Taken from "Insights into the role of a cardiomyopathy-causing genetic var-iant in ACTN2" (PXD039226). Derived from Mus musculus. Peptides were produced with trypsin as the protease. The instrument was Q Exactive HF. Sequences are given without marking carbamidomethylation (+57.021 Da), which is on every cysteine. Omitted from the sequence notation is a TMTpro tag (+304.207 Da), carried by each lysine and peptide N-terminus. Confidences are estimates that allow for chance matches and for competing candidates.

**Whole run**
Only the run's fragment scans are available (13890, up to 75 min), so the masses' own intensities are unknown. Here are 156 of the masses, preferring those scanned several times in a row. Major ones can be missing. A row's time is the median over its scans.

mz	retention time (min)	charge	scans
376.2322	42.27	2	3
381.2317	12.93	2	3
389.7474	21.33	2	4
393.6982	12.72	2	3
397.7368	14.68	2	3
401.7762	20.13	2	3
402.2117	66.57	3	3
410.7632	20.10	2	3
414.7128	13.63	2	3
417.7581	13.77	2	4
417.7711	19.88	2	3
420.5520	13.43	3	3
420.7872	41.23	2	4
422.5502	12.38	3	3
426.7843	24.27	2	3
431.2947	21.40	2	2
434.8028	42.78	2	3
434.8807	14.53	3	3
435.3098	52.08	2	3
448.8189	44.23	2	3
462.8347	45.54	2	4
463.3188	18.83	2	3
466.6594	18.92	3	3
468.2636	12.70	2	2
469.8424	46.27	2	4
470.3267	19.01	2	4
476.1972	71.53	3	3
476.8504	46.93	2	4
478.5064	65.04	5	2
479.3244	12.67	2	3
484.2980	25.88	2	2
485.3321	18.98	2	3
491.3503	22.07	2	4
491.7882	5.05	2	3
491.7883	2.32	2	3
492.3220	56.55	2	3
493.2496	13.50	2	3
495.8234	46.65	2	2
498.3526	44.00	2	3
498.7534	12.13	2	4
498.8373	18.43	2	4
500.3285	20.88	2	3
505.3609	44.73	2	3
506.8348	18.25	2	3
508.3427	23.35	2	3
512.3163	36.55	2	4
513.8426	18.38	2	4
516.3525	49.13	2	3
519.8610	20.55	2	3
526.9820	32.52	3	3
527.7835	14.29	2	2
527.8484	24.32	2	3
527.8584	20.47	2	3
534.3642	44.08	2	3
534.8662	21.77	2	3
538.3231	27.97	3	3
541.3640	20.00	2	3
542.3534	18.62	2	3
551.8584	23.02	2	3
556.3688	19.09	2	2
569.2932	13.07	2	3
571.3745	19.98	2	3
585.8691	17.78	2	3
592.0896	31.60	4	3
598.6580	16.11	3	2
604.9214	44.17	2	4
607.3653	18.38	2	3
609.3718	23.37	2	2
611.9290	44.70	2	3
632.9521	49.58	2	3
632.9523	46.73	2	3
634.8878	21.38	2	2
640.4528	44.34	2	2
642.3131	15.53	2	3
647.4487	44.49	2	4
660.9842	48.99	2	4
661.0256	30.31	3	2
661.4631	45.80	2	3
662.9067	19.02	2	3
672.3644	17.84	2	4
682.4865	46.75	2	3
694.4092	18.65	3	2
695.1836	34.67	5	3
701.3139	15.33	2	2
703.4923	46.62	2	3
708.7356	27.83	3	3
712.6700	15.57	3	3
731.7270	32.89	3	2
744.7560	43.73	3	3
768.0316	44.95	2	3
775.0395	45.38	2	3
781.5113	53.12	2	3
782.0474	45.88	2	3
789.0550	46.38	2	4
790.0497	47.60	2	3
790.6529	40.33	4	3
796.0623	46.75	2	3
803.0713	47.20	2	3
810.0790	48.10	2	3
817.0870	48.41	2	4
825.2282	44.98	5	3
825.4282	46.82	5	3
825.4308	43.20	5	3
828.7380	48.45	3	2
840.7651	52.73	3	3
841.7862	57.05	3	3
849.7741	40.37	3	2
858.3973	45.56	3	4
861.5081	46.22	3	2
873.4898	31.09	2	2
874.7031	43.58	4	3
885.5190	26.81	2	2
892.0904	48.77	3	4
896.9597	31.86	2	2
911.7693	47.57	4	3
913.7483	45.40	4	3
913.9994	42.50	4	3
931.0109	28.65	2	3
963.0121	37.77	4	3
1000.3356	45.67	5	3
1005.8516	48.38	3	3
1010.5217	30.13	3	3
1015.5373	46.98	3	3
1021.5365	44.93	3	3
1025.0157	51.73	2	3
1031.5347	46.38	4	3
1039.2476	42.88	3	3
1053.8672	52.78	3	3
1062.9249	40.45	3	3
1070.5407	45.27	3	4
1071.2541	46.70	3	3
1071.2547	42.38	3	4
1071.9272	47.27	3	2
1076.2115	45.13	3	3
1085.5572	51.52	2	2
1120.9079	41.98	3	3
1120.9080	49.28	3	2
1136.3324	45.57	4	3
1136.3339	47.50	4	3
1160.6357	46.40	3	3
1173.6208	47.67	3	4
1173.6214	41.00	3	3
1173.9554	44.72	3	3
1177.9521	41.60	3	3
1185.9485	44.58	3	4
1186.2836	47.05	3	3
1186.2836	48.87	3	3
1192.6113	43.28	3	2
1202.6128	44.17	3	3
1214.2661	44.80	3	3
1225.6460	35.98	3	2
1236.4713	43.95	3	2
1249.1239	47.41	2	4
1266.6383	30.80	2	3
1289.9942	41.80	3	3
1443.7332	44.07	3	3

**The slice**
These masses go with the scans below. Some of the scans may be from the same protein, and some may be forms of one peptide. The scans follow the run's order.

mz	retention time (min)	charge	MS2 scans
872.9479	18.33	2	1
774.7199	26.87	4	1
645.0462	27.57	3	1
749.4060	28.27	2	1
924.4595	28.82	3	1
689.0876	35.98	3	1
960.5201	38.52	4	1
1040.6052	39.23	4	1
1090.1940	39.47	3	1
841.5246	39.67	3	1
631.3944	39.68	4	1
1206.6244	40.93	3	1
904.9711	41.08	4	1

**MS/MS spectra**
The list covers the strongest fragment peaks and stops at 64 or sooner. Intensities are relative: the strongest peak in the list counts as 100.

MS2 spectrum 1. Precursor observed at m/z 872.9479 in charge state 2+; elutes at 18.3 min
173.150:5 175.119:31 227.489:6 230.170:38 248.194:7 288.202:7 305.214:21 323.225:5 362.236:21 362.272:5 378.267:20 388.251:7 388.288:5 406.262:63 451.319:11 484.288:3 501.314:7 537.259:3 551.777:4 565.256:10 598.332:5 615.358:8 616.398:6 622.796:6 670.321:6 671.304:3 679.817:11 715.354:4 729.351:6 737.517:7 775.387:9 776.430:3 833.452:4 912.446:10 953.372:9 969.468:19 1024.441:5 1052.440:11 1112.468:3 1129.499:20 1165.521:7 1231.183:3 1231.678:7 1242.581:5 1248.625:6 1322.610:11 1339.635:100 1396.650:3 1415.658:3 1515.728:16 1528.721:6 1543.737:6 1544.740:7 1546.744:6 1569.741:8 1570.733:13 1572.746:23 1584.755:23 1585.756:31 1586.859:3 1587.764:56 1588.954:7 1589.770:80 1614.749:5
First choice: TPLCGHCNNVIR
Confidence: confident
Other candidates: none in contention
Assignments: y1 (175.119) | y2 (288.202) | tag ion (305.214) | a1 (378.267) | b1 (406.262) | y4-NH3 (484.288) | y4 (501.314) | y9^2 (565.256) | y5-NH3 (598.332) | y5 (615.358) | b3 (616.398) | b8^2 (622.796) | y11^2 (670.321) | b9-NH3^2 (671.304) | b9^2 (679.817) | b10^2 (729.351) | y6 (775.387) | b4 (776.430) | b5 (833.452) | y7 (912.446) | y8 (969.468) | y9-NH3 (1112.468) | y9 (1129.499) | y10 (1242.581) | y11-NH3 (1322.610) | y11 (1339.635)

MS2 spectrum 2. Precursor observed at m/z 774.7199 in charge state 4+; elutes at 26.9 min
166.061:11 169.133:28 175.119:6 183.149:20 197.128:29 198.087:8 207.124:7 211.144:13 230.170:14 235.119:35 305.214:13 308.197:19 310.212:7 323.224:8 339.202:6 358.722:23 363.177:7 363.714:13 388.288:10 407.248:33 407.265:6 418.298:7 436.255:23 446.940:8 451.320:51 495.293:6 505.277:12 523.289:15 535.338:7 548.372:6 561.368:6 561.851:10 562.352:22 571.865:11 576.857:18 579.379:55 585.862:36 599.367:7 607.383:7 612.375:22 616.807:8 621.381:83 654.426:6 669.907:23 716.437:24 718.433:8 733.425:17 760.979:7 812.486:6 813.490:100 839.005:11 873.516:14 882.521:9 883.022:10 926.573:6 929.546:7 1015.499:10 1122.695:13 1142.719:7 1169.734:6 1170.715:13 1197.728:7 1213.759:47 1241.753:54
First choice: RPIPISTTAPPIQSPLPVIPHQK
Confidence: confident
Other candidates: none in contention
Assignments: internal PV-CO (169.133) | internal PI-CO (183.149) | internal PV (197.128) | internal PH-CO (207.124) | internal PI (211.144) | internal PH (235.119) | tag ion (305.214) | internal PIP (308.197) | internal LPV (310.212) | internal PIQ (339.202) | y3^2 (358.722) | internal PHQ (363.177) | y4^2 (407.248) | internal PLPV (407.265) | internal PPIQ (436.255) | y1 (451.320) | internal PPIQS (523.289) | b7^2 (535.338) | y2-H2O (561.368) | y7^2 (561.851) | y2-NH3 (562.352) | b8-H2O^2 (576.857) | y2 (579.379) | b8^2 (585.862) | b9-H2O^2 (612.375) | b9^2 (621.381) | b3-NH3 (654.426) | b10^2 (669.907) | y3 (716.437) | b11^2 (718.433) | y4 (813.490) | b13^2 (839.005) | b14-H2O^2 (873.516) | b14^2 (882.521) | b14^2+i (883.022) | y5 (926.573) | y7 (1122.695) | a8 (1142.719) | b8 (1170.715) | a9 (1213.759) | b9 (1241.753)

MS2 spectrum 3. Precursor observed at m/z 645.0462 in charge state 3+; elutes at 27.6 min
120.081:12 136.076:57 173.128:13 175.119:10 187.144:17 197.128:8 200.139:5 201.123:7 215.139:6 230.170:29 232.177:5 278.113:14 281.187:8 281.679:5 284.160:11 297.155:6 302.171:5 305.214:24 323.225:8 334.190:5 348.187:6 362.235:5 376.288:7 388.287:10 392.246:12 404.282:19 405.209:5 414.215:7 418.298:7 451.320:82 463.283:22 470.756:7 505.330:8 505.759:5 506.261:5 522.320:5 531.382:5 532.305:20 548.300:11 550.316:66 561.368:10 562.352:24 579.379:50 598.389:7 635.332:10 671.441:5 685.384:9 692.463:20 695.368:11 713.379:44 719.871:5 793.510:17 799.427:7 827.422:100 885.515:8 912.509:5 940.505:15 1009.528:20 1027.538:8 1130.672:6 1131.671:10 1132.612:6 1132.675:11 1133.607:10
First choice: SASYNLSLTLQK
Confidence: confident
Other candidates: none in contention
Assignments: imm Y (136.076) | internal LS-CO (173.128) | internal LT-CO (187.144) | internal LT-H2O (197.128) | internal LS (201.123) | internal LT (215.139) | internal YN (278.113) | y2-NH3^2 (281.679) | internal SLT-H2O (284.160) | internal SLT (302.171) | tag ion (305.214) | b1 (392.246) | y1 (451.320) | b2 (463.283) | a3 (522.320) | b3-H2O (532.305) | b3 (550.316) | y2-H2O (561.368) | y2-NH3 (562.352) | y2 (579.379) | a4 (685.384) | y3 (692.463) | b4-H2O (695.368) | b4 (713.379) | y4 (793.510) | a5 (799.427) | b5 (827.422) | a6 (912.509) | b6 (940.505) | b7-H2O (1009.528) | b7 (1027.538)

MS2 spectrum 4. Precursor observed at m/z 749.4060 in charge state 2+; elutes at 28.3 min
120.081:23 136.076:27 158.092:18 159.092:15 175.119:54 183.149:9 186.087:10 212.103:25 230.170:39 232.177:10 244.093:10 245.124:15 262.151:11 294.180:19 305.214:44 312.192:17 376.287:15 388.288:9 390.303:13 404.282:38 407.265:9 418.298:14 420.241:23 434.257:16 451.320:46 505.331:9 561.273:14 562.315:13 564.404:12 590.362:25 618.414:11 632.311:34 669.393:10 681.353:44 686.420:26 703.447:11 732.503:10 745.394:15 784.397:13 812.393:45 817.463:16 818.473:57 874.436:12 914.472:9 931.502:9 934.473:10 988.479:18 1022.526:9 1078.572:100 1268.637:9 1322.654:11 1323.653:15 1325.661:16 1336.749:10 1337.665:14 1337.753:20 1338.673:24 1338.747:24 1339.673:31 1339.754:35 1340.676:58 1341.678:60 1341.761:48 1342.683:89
First choice: DFNMPLTISR
Confidence: confident
Other candidates: none in contention
Assignments: imm F (120.081) | y1-NH3 (158.092) | y1 (175.119) | y2-NH3 (245.124) | y2 (262.151) | internal PLT-H2O (294.180) | tag ion (305.214) | internal PLT (312.192) | b1 (420.241) | y6-NH3 (669.393) | b3 (681.353) | y6 (686.420) | a4 (784.397) | b4 (812.393) | y7 (817.463) | y8-NH3 (914.472) | y8 (931.502) | b6 (1022.526) | y9 (1078.572)

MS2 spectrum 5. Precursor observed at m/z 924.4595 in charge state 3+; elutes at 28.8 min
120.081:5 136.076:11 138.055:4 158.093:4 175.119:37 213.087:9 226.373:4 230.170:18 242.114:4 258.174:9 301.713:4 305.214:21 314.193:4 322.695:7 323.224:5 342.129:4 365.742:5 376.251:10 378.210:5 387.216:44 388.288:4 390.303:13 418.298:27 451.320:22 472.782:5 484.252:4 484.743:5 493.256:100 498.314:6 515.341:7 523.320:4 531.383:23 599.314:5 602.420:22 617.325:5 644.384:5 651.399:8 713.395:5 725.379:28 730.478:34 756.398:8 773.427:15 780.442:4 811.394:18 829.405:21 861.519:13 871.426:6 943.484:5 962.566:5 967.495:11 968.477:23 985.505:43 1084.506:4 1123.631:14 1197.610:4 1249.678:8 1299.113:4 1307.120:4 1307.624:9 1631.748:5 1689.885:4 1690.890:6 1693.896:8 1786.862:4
First choice: ILAQMTGTEYMQDPDEEALRR
Confidence: confident
Other candidates: none in contention
Assignments: imm Y (136.076) | y1-NH3 (158.093) | y1 (175.119) | internal DP (213.087) | y4^2 (258.174) | tag ion (305.214) | y2-NH3 (314.193) | y5^2 (322.695) | internal PDE (342.129) | y6-H2O^2 (378.210) | y6^2 (387.216) | a1 (390.303) | b1 (418.298) | y8-H2O^2 (484.252) | y8-NH3^2 (484.743) | y8^2 (493.256) | y4-NH3 (498.314) | y4 (515.341) | b2 (531.383) | b3 (602.420) | y5 (644.384) | b4 (730.478) | y6-NH3 (756.398) | y6 (773.427) | b5 (861.519) | y7-NH3 (871.426) | b6 (962.566) | y8-H2O (967.495) | y8-NH3 (968.477) | y8 (985.505) | b9 (1249.678) | b13 (1786.862)

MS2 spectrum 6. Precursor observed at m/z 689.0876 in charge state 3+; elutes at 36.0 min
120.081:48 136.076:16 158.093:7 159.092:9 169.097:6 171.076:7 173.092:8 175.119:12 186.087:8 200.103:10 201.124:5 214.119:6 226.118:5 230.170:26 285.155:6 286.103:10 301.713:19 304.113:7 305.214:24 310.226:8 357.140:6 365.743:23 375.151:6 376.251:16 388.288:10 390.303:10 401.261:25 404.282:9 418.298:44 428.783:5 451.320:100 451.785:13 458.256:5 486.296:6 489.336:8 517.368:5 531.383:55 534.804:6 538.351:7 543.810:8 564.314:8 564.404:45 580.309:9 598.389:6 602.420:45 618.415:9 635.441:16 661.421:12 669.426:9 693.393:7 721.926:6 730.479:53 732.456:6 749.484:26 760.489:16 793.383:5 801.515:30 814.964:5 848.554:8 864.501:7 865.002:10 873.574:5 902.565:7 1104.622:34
First choice: ILAQATSDLVNAIK
Confidence: confident
Other candidates: none in contention
Assignments: internal NA-CO (158.093) | internal AT (173.092) | internal NA (186.087) | internal AQ (200.103) | internal VN (214.119) | internal VNA (285.155) | internal TSD-H2O (286.103) | internal TSD (304.113) | tag ion (305.214) | internal ATSD (375.151) | a1 (390.303) | b1 (418.298) | y1 (451.320) | b2 (531.383) | y2 (564.404) | b3 (602.420) | y3-NH3 (618.415) | y3 (635.441) | b4 (730.479) | y4-NH3 (732.456) | y4 (749.484) | b5 (801.515) | y5 (848.554) | b6 (902.565) | b8 (1104.622)

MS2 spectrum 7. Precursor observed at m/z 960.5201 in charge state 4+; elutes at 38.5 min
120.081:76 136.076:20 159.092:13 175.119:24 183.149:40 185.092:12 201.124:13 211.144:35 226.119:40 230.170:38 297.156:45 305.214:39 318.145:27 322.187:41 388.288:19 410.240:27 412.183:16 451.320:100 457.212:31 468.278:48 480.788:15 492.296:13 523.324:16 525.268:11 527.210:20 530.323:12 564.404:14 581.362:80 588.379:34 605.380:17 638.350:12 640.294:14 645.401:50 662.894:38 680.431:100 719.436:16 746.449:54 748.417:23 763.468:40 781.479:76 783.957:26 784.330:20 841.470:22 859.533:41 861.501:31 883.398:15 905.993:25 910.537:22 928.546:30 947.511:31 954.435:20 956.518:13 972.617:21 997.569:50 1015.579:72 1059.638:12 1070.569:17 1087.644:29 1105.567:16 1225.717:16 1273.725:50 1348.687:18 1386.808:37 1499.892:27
First choice: YLVTFSPLMDTQDDPQAIIIWDILTGHK
Confidence: confident
Other candidates: none in contention
Assignments: imm F (120.081) | imm Y (136.076) | imm W (159.092) | internal PL-CO (183.149) | internal SP (185.092) | internal VT (201.124) | internal PL (211.144) | internal PQ (226.119) | internal PQA (297.156) | tag ion (305.214) | internal PQAI (410.240) | internal DPQA (412.183) | y1 (451.320) | internal PLMD (457.212) | b1 (468.278) | internal PQAII (523.324) | b2 (581.362) | y2 (588.379) | y3 (645.401) | b3 (680.431) | y4 (746.449) | b4-H2O (763.468) | b4 (781.479) | y5 (859.533) | b5-H2O (910.537) | b5 (928.546) | y6 (972.617) | b6-H2O (997.569) | b6 (1015.579) | y7 (1087.644) | b8 (1225.717) | y8 (1273.725) | y9 (1386.808) | y10 (1499.892)

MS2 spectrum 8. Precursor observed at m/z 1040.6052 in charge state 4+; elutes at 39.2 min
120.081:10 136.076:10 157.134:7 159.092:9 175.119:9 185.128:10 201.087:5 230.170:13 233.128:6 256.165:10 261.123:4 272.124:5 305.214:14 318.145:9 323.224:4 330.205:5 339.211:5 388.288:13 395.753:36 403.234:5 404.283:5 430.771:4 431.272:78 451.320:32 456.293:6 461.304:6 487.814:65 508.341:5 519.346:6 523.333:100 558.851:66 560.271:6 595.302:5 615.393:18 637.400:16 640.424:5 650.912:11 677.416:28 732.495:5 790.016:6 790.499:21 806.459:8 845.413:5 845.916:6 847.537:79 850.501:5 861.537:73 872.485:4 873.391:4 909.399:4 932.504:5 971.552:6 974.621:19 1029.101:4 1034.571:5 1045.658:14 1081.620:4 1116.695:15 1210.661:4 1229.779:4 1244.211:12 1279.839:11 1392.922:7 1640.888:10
First choice: TISALAIAALAEAATPYGIESFDSVLKPLWK
Confidence: confident
Other candidates: none in contention
Assignments: imm F (120.081) | imm Y (136.076) | imm W (159.092) | internal ALA (256.165) | internal AEA (272.124) | tag ion (305.214) | internal PYG (318.145) | y1 (451.320) | b2 (519.346) | internal PYGIE (560.271) | y2 (637.400) | y5^2 (640.424) | b4 (677.416) | internal SVLK (732.495) | y8^2 (790.016) | b5 (790.499) | y4 (847.537) | b6 (861.537) | b7 (974.621) | y12^2 (1029.101) | b8 (1045.658) | b9 (1116.695) | b10 (1229.779) | y16^2 (1244.211) | y5 (1279.839) | y6 (1392.922)

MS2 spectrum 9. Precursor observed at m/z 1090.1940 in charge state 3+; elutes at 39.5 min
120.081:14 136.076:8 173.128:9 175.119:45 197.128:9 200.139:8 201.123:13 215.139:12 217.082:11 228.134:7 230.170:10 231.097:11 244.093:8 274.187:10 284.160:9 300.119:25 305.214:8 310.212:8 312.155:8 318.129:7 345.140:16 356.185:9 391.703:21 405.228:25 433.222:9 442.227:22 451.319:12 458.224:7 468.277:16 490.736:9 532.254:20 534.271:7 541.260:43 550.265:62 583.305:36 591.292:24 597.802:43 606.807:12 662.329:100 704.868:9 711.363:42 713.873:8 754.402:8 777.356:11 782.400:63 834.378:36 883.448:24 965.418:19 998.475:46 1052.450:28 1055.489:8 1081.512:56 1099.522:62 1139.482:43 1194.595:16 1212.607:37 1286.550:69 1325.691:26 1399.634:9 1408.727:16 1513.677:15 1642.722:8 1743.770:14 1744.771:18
First choice: YDQATDTILTVTENIFSSMGDAGEMVR
Confidence: confident
Other candidates: none in contention
Assignments: imm F (120.081) | imm Y (136.076) | internal TV-CO (173.128) | y1 (175.119) | internal TI-H2O (197.128) | internal NI-CO (200.139) | internal TV (201.123) | internal TI (215.139) | internal TD (217.082) | internal NI (228.134) | internal TE (231.097) | internal DQ (244.093) | y2 (274.187) | internal TDT-H2O (300.119) | tag ion (305.214) | internal TDT (318.129) | internal TEN (345.140) | y3 (405.228) | internal TENI (458.224) | b1 (468.277) | y4 (534.271) | b2 (583.305) | y5 (591.292) | y6 (662.329) | b3 (711.363) | a4 (754.402) | y7 (777.356) | b4 (782.400) | y8 (834.378) | b5 (883.448) | y9 (965.418) | b6 (998.475) | y10 (1052.450) | b7-H2O (1081.512) | b7 (1099.522) | y11 (1139.482) | b8-H2O (1194.595) | b8 (1212.607) | y12 (1286.550) | b9 (1325.691) | y13 (1399.634) | b10-H2O (1408.727) | y14 (1513.677) | y15 (1642.722) | y16 (1743.770) | y16+i (1744.771)

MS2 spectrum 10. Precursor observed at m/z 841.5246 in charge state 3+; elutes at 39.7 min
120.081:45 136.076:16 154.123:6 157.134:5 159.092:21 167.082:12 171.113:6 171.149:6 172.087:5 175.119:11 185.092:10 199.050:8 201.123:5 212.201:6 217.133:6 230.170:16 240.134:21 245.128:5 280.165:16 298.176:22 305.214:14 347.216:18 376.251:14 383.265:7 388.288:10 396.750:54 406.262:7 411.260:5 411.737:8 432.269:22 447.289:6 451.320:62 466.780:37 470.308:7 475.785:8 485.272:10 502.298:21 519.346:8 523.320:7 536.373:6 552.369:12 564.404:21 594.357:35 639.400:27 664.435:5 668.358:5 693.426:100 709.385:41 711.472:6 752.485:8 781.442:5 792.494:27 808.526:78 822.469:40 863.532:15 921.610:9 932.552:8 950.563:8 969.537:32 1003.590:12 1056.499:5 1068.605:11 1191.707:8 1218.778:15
First choice: AFAVVASALGIPSLLPFLK
Confidence: confident
Other candidates: none in contention
Assignments: imm F (120.081) | internal PS-H2O (167.082) | internal AV (171.113) | internal PS (185.092) | internal SL (201.123) | internal PF-CO (217.133) | internal PF (245.128) | internal IPS-H2O (280.165) | internal IPS (298.176) | tag ion (305.214) | b1 (376.251) | internal IPSL (411.260) | y1 (451.320) | b2 (523.320) | y2 (564.404) | b3 (594.357) | b4 (693.426) | y3 (711.472) | b5 (792.494) | y4 (808.526) | b6 (863.532) | y5 (921.610) | b7-H2O (932.552) | b7 (950.563) | b8-H2O (1003.590) | b10 (1191.707) | y8 (1218.778)
Apparently also in the isolation window: AAFDIFVLGAEDGCISTK, charge 3, m/z 841.45; its peaks: b2 (447.289) | y2 (552.369) | y3 (639.400) | b4 (709.385) | y4 (752.485) | b5 (822.469) | b6 (969.537) | b7 (1068.605)

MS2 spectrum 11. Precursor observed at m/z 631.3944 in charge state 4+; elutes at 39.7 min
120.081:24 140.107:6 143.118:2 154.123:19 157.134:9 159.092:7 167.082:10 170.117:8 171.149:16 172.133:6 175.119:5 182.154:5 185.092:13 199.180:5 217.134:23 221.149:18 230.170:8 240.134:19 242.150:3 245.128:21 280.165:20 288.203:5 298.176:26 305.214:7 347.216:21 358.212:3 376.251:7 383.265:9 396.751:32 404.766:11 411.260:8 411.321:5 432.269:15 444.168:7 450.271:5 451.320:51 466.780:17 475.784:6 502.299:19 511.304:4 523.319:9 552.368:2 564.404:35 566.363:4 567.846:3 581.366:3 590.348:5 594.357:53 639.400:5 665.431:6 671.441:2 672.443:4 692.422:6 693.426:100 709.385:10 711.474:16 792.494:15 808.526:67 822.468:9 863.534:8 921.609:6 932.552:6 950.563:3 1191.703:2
The same neutral mass as scan 10, at another charge and at about the same time. Recurring here: scan 10's b6, b7, b10, y1, y2, y3, y4 and y5.
First choice: AFAVVASALGIPSLLPFLK
Confidence: confident
Other candidates: none in contention
Assignments: imm F (120.081) | internal PS-H2O (167.082) | internal PS (185.092) | internal PF-CO (217.134) | internal ALG (242.150) | internal PF (245.128) | internal IPS-H2O (280.165) | internal IPS (298.176) | tag ion (305.214) | internal LPF (358.212) | b1 (376.251) | y4^2 (404.766) | internal IPSL (411.260) | y1 (451.320) | b2 (523.319) | y2 (564.404) | a3 (566.363) | b3 (594.357) | a4 (665.431) | b4 (693.426) | y3 (711.474) | b5 (792.494) | y4 (808.526) | b6 (863.534) | y5 (921.609) | b7-H2O (932.552) | b7 (950.563) | b10 (1191.703)

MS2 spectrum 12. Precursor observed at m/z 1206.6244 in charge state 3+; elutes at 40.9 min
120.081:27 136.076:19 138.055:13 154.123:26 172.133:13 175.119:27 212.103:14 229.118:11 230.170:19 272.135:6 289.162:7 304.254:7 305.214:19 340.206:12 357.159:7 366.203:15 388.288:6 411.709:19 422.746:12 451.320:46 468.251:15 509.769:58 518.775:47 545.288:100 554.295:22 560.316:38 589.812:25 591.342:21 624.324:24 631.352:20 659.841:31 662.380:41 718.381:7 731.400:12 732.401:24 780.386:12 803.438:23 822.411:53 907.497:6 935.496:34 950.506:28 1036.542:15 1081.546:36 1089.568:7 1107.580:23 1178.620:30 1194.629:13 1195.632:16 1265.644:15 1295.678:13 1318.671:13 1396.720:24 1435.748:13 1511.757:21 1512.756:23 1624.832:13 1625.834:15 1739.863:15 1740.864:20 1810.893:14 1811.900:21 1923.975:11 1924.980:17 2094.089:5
First choice: GTQACITAASAVSGIIADLDTTIMFATAGTLNR via the M+2 peak
Confidence: confident
Other candidates: none in contention
Assignments: imm F (120.081) | y1 (175.119) | internal DL (229.118) | y2-NH3 (272.135) | y2 (289.162) | tag ion (305.214) | y5 (560.316) | b3 (591.342) | y6 (631.352) | b4 (662.380) | y7 (732.401) | y8 (803.438) | b5 (822.411) | a6 (907.497) | b6 (935.496) | y9 (950.506) | b7 (1036.542) | y10 (1081.546) | b8-H2O (1089.568) | b8 (1107.580) | b9 (1178.620) | y11 (1194.629) | y11+i (1195.632) | b10 (1265.644) | y12 (1295.678) | b11-H2O (1318.671) | y13 (1396.720) | b12 (1435.748) | y14 (1511.757) | y14+i (1512.756) | y15 (1624.832) | y15+i (1625.834) | y16 (1739.863) | y16+i (1740.864) | y17 (1810.893) | y17+i (1811.900) | y18 (1923.975) | y18+i (1924.980) | y20 (2094.089)

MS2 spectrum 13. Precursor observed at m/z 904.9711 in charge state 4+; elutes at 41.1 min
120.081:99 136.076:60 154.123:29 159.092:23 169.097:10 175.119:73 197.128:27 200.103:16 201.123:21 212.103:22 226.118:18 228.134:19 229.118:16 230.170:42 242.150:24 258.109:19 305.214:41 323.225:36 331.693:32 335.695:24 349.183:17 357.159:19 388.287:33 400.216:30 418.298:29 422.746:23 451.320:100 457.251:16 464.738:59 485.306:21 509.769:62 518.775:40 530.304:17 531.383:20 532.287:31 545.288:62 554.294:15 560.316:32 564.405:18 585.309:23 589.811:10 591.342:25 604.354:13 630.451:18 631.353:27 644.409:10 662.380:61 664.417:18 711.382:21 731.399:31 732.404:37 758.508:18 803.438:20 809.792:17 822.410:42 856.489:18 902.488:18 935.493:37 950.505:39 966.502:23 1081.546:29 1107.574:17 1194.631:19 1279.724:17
First choice: GTQACITAASAVSGIIADLDTTIMFATAGTLNR via the M+1 peak
Confidence: probable
Other candidates: none in contention
Assignments: imm F (120.081) | y1 (175.119) | tag ion (305.214) | y5 (560.316) | b3 (591.342) | y6 (631.353) | b4 (662.380) | y7 (732.404) | y8 (803.438) | b5 (822.410) | b6 (935.493) | y9 (950.505) | y10 (1081.546) | b8 (1107.574) | y11 (1194.631)

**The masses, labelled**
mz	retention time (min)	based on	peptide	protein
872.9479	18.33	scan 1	TPLCGHCNNVIR	Ldb3
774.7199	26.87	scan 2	RPIPISTTAPPIQSPLPVIPHQK	Ldb3
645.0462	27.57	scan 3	SASYNLSLTLQK	Ldb3
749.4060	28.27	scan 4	DFNMPLTISR	Ldb3
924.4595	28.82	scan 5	ILAQMTGTEYMQDPDEEALRR	Ldb3
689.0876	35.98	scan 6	ILAQATSDLVNAIK	Tln1
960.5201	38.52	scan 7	YLVTFSPLMDTQDDPQAIIIWDILTGHK	Eif3b
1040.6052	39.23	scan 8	TISALAIAALAEAATPYGIESFDSVLKPLWK	Sf3b1
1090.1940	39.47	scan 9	YDQATDTILTVTENIFSSMGDAGEMVR	Tln1
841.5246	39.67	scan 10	AFAVVASALGIPSLLPFLK	Sf3b1
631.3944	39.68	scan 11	AFAVVASALGIPSLLPFLK	Sf3b1
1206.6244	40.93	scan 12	GTQACITAASAVSGIIADLDTTIMFATAGTLNR via the M+2 peak	Tln1
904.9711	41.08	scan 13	GTQACITAASAVSGIIADLDTTIMFATAGTLNR via the M+1 peak	Tln1

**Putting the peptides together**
- Scans 1, 2, 3, 4 and 5: 5 peptides of LIM domain-binding protein 3 (Ldb3, Q9JKS4). These scans cover residues 22-31, 71-82, 85-107, 274-294 and 544-555 of its 723 residues.
- Scans 6, 9, 12 and 13: 3 peptides of Talin-1 (Tln1, P26039). These scans cover residues 798-824, 828-841 and 1974-2006 of its 2541 residues.
- Scans 8, 10 and 11: 2 peptides of Splicing factor 3B subunit 1 (Sf3b1, Q99NB9). These scans cover residues 631-649 and 703-733 of its 1304 residues.